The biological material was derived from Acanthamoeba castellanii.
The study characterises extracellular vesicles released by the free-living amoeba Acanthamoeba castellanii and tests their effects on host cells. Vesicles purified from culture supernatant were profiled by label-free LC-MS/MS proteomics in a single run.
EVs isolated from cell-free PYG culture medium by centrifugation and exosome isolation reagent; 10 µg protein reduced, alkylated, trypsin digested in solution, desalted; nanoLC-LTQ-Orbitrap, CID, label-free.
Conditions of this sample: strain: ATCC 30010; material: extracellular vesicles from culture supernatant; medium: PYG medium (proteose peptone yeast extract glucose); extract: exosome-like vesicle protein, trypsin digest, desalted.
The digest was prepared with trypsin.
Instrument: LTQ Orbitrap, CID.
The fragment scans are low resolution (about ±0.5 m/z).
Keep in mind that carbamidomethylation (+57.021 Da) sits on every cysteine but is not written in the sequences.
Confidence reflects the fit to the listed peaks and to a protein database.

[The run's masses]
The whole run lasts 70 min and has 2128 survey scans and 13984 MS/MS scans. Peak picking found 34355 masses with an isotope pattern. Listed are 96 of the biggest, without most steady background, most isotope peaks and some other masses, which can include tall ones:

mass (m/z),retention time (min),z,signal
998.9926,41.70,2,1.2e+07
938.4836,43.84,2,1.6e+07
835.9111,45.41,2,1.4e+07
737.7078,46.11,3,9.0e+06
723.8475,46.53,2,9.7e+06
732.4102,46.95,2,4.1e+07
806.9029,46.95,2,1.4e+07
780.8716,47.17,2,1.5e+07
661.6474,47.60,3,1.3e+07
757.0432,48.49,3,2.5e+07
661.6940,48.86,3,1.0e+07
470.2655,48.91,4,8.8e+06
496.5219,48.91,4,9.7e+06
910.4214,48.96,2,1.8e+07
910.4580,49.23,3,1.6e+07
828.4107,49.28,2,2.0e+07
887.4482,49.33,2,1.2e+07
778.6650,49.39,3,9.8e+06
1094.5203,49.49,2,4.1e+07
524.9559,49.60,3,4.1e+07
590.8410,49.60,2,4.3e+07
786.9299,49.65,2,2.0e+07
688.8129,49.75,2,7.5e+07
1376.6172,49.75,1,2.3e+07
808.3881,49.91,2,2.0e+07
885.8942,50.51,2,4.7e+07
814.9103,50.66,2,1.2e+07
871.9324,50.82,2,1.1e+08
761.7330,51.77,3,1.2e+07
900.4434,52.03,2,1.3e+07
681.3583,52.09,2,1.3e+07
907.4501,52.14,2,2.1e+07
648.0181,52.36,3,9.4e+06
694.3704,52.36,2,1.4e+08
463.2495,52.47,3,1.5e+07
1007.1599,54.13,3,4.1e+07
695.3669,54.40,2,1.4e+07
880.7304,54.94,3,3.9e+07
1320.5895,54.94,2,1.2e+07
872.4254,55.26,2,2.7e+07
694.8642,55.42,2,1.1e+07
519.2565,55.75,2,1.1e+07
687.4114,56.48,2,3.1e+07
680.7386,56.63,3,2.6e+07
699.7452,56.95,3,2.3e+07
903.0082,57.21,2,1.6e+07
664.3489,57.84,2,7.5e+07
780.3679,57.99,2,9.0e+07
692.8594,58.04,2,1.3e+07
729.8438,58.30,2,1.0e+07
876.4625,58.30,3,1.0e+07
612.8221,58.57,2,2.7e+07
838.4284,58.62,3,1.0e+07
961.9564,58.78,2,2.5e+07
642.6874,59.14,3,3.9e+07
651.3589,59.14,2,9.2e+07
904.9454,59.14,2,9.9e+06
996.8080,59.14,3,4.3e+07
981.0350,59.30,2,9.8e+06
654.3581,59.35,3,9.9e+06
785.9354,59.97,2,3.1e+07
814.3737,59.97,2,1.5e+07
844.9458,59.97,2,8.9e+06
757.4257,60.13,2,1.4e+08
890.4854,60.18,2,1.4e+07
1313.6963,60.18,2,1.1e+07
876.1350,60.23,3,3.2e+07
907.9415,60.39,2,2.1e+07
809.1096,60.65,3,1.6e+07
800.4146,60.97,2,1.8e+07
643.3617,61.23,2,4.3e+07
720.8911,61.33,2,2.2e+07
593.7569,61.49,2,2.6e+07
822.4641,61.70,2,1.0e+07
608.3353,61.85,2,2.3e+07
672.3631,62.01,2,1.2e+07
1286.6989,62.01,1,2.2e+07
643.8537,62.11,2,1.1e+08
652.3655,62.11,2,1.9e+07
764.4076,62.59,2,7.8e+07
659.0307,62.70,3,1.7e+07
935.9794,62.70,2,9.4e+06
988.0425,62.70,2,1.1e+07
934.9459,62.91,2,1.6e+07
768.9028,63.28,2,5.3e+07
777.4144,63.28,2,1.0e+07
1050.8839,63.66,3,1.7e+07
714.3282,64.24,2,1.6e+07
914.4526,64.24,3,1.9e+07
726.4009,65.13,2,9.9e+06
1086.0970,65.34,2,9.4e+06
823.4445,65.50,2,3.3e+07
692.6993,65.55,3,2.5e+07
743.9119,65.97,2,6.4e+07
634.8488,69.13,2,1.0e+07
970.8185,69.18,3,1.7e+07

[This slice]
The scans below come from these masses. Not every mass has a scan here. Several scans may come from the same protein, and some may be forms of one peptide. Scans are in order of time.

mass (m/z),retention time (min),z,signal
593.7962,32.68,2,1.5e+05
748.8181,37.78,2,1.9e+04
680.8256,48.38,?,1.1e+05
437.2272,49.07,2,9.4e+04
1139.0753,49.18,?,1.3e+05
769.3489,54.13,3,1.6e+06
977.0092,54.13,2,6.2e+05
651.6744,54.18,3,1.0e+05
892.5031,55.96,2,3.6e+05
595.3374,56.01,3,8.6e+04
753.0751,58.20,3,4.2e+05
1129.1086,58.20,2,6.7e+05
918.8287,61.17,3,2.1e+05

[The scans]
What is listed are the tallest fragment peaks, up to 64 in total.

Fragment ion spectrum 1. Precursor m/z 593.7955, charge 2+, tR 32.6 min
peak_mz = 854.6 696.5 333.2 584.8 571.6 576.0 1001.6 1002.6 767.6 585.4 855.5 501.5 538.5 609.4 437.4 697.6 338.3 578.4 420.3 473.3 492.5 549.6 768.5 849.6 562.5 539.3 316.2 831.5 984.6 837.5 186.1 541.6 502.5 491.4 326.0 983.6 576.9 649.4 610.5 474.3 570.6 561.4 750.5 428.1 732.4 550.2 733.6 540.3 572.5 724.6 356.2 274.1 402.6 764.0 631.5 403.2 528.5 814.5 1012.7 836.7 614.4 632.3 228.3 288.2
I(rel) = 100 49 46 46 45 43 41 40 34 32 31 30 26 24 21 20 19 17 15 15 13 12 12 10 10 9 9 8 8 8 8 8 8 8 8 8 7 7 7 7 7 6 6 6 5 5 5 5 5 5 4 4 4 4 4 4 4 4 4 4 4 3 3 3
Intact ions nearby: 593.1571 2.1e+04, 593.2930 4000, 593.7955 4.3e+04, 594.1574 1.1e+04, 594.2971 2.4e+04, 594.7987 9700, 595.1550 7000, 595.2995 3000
Putative peptide: NAFSASATVYR
Match confidence: almost certain
Marked peaks: y_8 854.6, y_6 696.5, b_3 333.2, precursor-H2O++ 584.8, y_9 1001.6, y_7 767.6, y_8 13C 855.5, y_9++ 501.5, y_4 538.5, y_5 609.4, y_3 437.4, y_6 13C 697.6, y_2 338.3, b_6 578.4, b_4 420.3, b_5-H2O 473.3, y_9-H2O++ 492.5, y_7 13C 768.5, b_9 849.6, y_4 13C 539.3, b_3-NH3 316.2, b_9-H2O 831.5, y_9-NH3 or a_10 984.6, y_8-NH3 837.5, b_2 186.1, b_5 491.4, y_9-H2O 983.6, b_7 649.4, y_5 13C 610.5, b_6-NH3 561.4, b_8-H2O 732.4, b_7-H2O 631.5, b_4-NH3 403.2, b_10 1012.7

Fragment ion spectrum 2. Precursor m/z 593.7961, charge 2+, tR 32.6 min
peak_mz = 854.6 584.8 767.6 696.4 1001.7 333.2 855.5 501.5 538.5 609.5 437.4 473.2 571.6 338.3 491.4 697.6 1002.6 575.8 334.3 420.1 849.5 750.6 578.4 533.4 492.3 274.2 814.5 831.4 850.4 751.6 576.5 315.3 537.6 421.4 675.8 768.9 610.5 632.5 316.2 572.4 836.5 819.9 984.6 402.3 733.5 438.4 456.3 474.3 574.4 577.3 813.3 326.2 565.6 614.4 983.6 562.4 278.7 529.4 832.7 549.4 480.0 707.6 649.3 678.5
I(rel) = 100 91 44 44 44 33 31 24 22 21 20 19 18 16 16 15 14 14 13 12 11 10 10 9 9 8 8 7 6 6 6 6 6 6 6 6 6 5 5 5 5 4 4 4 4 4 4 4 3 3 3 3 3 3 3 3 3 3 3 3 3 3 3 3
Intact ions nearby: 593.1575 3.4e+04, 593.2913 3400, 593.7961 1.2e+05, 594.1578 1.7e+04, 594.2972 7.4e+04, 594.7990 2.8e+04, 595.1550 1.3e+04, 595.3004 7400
The same precursor as scan 1 and at about the same time. Shared peaks include scan 1's y_3, y_4, y_5, y_6, y_7, y_8, y_9 and y_9++.
Putative peptide: NAFSASATVYR
Match confidence: almost certain
Marked peaks: y_8 854.6, precursor-H2O++ 584.8, y_7 767.6, y_6 696.4, y_9 1001.7, b_3 333.2, y_8 13C 855.5, y_9++ 501.5, y_4 538.5, y_5 609.5, y_3 437.4, y_2 338.3, b_5 491.4, y_6 13C 697.6, y_9 13C 1002.6, b_9 849.5, b_8 or y_7-NH3 750.6, b_6 578.4, b_9-H2O 831.4, b_9 13C 850.4, b_3-H2O 315.3, y_5 13C 610.5, y_8-H2O 836.5, b_4-H2O 402.3, b_8-NH3 733.5, y_3 13C 438.4, y_9-H2O 983.6, y_6-H2O 678.5

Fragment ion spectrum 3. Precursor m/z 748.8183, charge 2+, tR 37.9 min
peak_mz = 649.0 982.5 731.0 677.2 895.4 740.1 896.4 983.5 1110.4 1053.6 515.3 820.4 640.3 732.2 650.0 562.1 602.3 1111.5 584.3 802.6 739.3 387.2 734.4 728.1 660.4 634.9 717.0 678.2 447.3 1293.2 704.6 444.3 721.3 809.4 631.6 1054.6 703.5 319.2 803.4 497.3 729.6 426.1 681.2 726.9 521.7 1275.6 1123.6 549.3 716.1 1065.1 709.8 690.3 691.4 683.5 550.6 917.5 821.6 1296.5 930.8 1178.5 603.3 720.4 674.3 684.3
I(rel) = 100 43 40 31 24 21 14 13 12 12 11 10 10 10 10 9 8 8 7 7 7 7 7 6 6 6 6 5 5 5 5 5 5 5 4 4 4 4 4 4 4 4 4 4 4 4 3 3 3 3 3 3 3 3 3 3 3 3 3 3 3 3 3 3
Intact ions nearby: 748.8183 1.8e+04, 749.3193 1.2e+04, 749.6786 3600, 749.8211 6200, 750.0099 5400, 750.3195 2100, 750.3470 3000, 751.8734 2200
Putative peptide: AEWGASFADDGADGK
Match confidence: almost certain
Marked peaks: y_13++ 649.0, y_10 982.5, y_7 677.2, y_9 895.4, precursor-H2O++ 740.1, y_9 13C 896.4, y_10 13C 983.5, y_12 1110.4, y_11 1053.6, b_5 515.3, b_8 820.4, y_13-H2O++ or y_13-NH3++ 640.3, y_6 562.1, b_6 602.3, y_12 13C 1111.5, b_6-H2O 584.3, b_3 387.2, y_7 13C 678.2, y_5 447.3, b_4 444.3, y_11 13C 1054.6, y_3 319.2, b_5-H2O 497.3, b_4-H2O 426.1, y_13 1296.5, b_12 1178.5, b_6 13C 603.3

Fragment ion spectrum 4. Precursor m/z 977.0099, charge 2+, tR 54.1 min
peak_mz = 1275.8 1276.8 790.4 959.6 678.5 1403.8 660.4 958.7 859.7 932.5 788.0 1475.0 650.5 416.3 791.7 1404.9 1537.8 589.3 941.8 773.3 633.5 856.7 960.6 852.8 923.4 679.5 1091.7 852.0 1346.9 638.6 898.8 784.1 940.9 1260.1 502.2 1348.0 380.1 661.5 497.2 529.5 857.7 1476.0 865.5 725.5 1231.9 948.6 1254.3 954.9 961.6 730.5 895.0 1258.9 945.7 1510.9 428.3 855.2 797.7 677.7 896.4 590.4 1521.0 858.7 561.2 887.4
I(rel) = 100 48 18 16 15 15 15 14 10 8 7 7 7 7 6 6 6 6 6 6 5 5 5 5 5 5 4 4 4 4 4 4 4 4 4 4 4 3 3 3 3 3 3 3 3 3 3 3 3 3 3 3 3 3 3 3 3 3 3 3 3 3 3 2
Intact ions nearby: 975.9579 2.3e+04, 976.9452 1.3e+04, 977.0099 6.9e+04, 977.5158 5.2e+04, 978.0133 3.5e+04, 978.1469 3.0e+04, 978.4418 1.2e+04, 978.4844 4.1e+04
Putative peptide: SYEVAGAPSSFQSLILQR
Match confidence: almost certain
Marked peaks: y_11 1275.8, y_11 13C 1276.8, b_7 678.5, y_13 1403.8, b_7-H2O 660.4, y_14 1475.0, a_7 650.5, y_3 416.3, y_13 13C 1404.9, b_15 1537.8, b_6-H2O 589.3, b_7 13C 679.5, y_9 1091.7, y_16++ 852.0, y_12 1346.9, y_12 13C 1348.0, b_3 380.1, b_7-H2O 13C 661.5, y_4 529.5, y_14 13C 1476.0, b_6-H2O 13C 590.4

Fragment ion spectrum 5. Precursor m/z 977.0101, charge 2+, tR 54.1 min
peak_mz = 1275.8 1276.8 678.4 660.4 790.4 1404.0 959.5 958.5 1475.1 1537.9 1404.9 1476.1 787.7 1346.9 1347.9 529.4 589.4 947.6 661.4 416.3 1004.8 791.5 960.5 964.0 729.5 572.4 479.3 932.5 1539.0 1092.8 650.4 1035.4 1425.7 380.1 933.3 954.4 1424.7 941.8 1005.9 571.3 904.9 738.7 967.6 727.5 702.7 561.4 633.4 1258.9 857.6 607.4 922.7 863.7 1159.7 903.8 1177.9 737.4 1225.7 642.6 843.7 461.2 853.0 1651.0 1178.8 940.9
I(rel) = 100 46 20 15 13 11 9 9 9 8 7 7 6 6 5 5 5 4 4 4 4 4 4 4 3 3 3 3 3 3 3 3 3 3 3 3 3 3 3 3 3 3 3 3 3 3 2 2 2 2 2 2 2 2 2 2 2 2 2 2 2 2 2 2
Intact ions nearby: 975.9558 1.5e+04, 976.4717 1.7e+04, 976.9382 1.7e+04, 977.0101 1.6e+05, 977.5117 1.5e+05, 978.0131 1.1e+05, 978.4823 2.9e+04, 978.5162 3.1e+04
Same precursor as scan 4 and at about the same time. The peaks in common include that scan's b_7, b_15, y_3, y_4, y_11, y_12, y_13 and y_14.
Putative peptide: SYEVAGAPSSFQSLILQR
Match confidence: almost certain
Marked peaks: y_11 1275.8, y_11 13C 1276.8, b_7 678.4, b_7-H2O 660.4, y_13 1404.0, y_14 1475.1, b_15 1537.9, y_13 13C 1404.9, y_14 13C 1476.1, y_15++ 787.7, y_12 1346.9, y_12 13C 1347.9, y_4 529.4, b_6-H2O 589.4, y_3 416.3, y_8 1004.8, y_6 729.5, b_4 479.3, b_15 13C 1539.0, a_7 650.4, b_14 13C 1425.7, b_3 380.1, b_14 1424.7, y_8 13C 1005.9, y_13++ 702.7, y_7 857.6, b_6 607.4, y_5 642.6, b_4-H2O 461.2, b_16 1651.0

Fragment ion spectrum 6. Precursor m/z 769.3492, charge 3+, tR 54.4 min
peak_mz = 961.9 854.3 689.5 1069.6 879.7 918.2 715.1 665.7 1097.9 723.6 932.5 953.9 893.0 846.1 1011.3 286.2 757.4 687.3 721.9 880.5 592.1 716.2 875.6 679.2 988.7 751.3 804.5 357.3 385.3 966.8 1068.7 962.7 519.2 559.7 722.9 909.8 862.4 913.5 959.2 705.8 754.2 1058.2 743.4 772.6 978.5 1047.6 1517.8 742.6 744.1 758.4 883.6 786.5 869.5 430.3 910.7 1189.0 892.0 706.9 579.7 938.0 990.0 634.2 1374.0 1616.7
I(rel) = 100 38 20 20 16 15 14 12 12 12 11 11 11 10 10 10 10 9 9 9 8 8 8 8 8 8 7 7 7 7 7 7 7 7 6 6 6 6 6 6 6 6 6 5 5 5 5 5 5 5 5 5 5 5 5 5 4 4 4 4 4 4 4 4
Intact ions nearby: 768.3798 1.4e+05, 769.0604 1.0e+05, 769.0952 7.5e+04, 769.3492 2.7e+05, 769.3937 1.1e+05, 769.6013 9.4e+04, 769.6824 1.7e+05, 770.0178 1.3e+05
Putative peptide: LGDVSQYVDFGNMHNYFSGR
Match confidence: almost certain
Marked peaks: y_16++ 961.9, y_14++ 854.3, y_15++ 918.2, y_11++ 665.7, y_17++ or y_8 1011.3, b_3 286.2, y_10++ 592.1, b_4 385.3, y_18++ 1068.7, y_6 743.4, y_13++ 772.6

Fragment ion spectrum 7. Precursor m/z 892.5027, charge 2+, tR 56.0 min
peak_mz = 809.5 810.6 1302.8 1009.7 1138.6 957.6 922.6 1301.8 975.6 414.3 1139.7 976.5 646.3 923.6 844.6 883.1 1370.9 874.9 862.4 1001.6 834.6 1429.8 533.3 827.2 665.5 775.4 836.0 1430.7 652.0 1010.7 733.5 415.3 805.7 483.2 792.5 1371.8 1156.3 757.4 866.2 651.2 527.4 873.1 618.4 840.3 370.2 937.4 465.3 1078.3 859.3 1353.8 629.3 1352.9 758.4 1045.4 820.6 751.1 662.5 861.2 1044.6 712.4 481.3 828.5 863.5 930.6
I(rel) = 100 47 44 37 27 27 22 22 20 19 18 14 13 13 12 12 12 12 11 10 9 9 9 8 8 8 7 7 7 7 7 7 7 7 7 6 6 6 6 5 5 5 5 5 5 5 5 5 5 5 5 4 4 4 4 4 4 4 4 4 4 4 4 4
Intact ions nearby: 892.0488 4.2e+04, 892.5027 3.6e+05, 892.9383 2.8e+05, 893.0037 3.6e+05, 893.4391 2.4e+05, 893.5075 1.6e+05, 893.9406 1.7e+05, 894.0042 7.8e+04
Putative peptide: IGLAGAYESLPANLPGLK
Match confidence: almost certain
Marked peaks: y_8 809.5, y_8 13C 810.6, y_10 1009.7, y_11 1138.6, b_10-H2O 957.6, y_9 922.6, y_12 1301.8, b_10 975.6, y_4 414.3, y_11 13C 1139.7, b_10 13C 976.5, b_7 646.3, y_9 13C 923.6, b_9-H2O 844.6, b_14 1370.9, b_9 862.4, y_14 1429.8, b_8 775.4, y_17++ 836.0, y_14 13C 1430.7, y_10 13C 1010.7, y_4 13C 415.3, b_6 483.2, y_8-NH3 792.5, b_14 13C 1371.8, b_8-H2O 757.4, y_5 527.4, a_7 618.4, b_6-H2O 465.3, b_14-NH3 1353.8, b_14-H2O 1352.9, a_11 1044.6, y_7 712.4, b_9 13C 863.5

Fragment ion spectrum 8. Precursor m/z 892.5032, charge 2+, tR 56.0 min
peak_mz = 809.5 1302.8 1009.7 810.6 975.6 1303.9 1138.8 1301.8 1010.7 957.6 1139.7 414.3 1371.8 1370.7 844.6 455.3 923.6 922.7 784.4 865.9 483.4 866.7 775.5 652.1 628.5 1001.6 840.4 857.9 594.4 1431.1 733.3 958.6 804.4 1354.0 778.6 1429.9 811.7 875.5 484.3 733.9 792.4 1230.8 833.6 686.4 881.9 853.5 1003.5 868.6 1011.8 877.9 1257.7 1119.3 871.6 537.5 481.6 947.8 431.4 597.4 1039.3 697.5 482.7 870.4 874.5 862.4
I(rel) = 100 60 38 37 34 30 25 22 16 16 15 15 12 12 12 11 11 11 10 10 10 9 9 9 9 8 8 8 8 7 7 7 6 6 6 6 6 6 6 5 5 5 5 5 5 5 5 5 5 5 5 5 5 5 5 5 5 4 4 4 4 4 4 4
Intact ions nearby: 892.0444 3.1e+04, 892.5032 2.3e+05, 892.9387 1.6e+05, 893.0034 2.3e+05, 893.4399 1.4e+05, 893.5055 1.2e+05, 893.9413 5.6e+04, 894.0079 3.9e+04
Same precursor as scan 7 and at about the same time. The peaks in common include scan 7's b_14, y_4, y_8, y_9, y_10, y_11, y_12 and y_14.
Putative peptide: IGLAGAYESLPANLPGLK
Match confidence: almost certain
Marked peaks: y_8 809.5, y_10 1009.7, y_8 13C 810.6, b_10 975.6, y_11 1138.8, y_12 1301.8, y_10 13C 1010.7, b_10-H2O 957.6, y_11 13C 1139.7, y_4 414.3, b_14 13C 1371.8, b_14 1370.7, b_9-H2O 844.6, y_9 922.7, b_6 483.4, b_8 775.5, b_7-H2O 628.5, b_10-H2O 13C 958.6, y_14 1429.9, b_13 1257.7, b_9 862.4

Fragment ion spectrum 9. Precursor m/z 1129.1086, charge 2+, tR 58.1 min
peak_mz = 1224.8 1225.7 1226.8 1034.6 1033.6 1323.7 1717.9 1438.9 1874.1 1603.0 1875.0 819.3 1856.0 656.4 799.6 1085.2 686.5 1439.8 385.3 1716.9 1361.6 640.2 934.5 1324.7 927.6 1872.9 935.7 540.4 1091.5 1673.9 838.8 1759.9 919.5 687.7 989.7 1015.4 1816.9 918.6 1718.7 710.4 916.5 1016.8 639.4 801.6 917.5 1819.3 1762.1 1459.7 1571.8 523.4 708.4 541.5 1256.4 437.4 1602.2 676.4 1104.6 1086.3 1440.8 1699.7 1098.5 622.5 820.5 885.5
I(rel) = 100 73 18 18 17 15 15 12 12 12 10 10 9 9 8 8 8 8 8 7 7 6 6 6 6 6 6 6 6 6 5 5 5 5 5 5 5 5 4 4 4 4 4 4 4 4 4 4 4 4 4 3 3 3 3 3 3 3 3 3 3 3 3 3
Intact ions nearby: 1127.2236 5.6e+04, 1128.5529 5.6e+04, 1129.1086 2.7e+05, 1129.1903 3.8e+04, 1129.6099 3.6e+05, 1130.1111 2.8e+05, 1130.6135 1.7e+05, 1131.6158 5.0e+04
Putative peptide: SQLLVDYDVPAEQITSLPLR
Match confidence: almost certain
Marked peaks: y_11 1224.8, y_11 13C 1225.7, b_9 1033.6, y_12 1323.7, y_13 1438.9, b_7 819.3, b_17-NH3 1856.0, b_6 656.4, y_7 799.6, y_6 686.5, y_13 13C 1439.8, y_3 385.3, y_15 1716.9, b_8 934.5, y_12 13C 1324.7, y_8 927.6, b_17 1872.9, b_16 1759.9, b_8-H2O 916.5, b_6-NH3 639.4, b_14 1571.8, b_5-H2O 523.4, b_7 13C 820.5

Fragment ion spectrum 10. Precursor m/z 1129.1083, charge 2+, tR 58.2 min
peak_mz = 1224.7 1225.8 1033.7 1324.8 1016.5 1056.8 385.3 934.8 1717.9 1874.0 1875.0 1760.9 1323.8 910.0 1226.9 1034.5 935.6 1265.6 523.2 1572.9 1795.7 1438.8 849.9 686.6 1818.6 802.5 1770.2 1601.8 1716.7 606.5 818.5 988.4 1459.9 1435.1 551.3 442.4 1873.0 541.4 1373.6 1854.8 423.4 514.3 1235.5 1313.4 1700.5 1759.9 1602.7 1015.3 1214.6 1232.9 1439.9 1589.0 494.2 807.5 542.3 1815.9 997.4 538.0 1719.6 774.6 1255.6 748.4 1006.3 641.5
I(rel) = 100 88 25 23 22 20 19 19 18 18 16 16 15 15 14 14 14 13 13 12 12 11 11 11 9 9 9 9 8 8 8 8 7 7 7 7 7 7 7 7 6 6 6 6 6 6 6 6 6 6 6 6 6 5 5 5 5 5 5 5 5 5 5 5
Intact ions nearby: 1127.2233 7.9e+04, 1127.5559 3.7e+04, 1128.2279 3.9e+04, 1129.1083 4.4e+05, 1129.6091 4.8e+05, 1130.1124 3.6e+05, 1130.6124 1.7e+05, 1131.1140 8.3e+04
The same precursor as scan 9 and at about the same time. Shared peaks include scan 9's b_9, b_16, b_17, y_3, y_6, y_11, y_12 and y_13.
Putative peptide: SQLLVDYDVPAEQITSLPLR
Match confidence: almost certain
Marked peaks: y_11 1224.7, y_11 13C 1225.8, b_9 1033.7, b_9-NH3 1016.5, y_9 1056.8, y_3 385.3, b_8 934.8, y_12 1323.8, b_9 13C 1034.5, b_5-H2O 523.2, y_13 1438.8, y_6 686.6, b_7-NH3 802.5, y_14 1601.8, b_4 442.4, b_17 1873.0, b_5 541.4, b_16 1759.9, y_14 13C 1602.7, y_13 13C 1439.9, y_16 1815.9

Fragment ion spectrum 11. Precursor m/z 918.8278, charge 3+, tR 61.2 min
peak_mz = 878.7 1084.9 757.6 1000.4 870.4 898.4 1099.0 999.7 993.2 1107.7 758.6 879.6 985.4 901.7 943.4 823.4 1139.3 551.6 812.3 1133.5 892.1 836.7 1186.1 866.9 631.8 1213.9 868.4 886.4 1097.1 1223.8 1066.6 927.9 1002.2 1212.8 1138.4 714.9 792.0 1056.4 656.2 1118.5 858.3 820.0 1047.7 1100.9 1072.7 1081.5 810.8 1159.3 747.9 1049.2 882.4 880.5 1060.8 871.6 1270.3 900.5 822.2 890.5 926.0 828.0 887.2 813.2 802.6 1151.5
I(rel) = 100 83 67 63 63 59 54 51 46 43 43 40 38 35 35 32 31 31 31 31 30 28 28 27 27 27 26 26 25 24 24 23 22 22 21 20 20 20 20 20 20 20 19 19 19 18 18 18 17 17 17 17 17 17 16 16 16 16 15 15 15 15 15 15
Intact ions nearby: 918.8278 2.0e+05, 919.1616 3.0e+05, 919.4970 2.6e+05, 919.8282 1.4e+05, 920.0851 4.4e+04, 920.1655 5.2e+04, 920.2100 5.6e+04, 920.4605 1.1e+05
Putative peptide: INLATGQATDVPFTINVELPVADTVR
Match confidence: highly likely
Marked peaks: b_17++ 878.7, y_7 757.6, y_8 or b_9 870.4, y_9 or b_19++ 999.7, y_7 13C 758.6, y_17++ or b_18++ 943.4, b_22++ 1133.5, b_11-H2O 1066.6, y_11 1212.8, b_13-H2O++ 656.2

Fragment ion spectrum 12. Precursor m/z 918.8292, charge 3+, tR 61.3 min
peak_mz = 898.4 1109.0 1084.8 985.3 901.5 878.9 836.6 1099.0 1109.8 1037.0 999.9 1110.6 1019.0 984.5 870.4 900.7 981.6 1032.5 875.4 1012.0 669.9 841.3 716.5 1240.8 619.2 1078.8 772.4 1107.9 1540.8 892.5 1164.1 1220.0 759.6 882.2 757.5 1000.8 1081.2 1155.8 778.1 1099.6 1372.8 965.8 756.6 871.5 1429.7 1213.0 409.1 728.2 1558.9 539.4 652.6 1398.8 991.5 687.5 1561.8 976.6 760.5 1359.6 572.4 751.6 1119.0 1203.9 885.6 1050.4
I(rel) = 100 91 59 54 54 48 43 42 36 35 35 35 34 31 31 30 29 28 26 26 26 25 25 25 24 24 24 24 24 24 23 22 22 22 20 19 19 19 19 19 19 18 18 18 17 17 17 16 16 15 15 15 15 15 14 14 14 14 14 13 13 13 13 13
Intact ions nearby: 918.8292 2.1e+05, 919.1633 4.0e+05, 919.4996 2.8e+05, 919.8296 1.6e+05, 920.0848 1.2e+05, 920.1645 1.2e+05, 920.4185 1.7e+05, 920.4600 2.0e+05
The same precursor as scan 11 and at about the same time. Shared peaks include that scan's b_17++, y_7 and y_11.
Putative peptide: INLATGQATDVPFTINVELPVADTVR
Match confidence: highly likely
Marked peaks: b_11 1084.8, b_17++ 878.9, b_19++ or y_9 999.9, y_8 or b_9 870.4, y_9-H2O 981.6, b_15++ 772.4, y_7 757.5, b_14 1429.7, y_11 1213.0, b_8-H2O 751.6, y_16++ 885.6

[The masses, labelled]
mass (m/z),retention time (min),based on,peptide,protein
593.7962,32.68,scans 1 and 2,NAFSASATVYR,Uncharacterized protein (L8H3U6)
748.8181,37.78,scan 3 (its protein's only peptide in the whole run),AEWGASFADDGADGK,Serine proteinase (L8H1H6) (rests on one peptide)
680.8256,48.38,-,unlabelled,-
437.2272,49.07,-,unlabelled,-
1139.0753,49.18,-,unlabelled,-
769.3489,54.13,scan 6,LGDVSQYVDFGNMHNYFSGR,Uncharacterized protein (L8H3U6)
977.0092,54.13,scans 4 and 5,SYEVAGAPSSFQSLILQR,Uncharacterized protein (L8H3U6)
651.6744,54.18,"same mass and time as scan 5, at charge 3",SYEVAGAPSSFQSLILQR,Uncharacterized protein (L8H3U6)
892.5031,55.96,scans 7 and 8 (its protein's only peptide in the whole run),IGLAGAYESLPANLPGLK,"Secreted protein, putative (L8GVY8) (rests on one peptide)"
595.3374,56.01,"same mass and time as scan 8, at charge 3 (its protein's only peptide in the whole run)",IGLAGAYESLPANLPGLK,"Secreted protein, putative (L8GVY8) (rests on one peptide)"
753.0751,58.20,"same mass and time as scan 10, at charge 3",SQLLVDYDVPAEQITSLPLR,Uncharacterized protein (L8H3U6)
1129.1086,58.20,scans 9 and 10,SQLLVDYDVPAEQITSLPLR,Uncharacterized protein (L8H3U6)
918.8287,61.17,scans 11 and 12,INLATGQATDVPFTINVELPVADTVR,Amidohydrolase domain containing protein (L8HKQ5)

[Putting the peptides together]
- Scans 1, 2, 4, 5, 6, 9 and 10: 4 peptides of Uncharacterized protein (ACA1_050380, L8H3U6). These scans cover residues 85-104, 163-182, 320-337 and 380-390 of its 475 residues.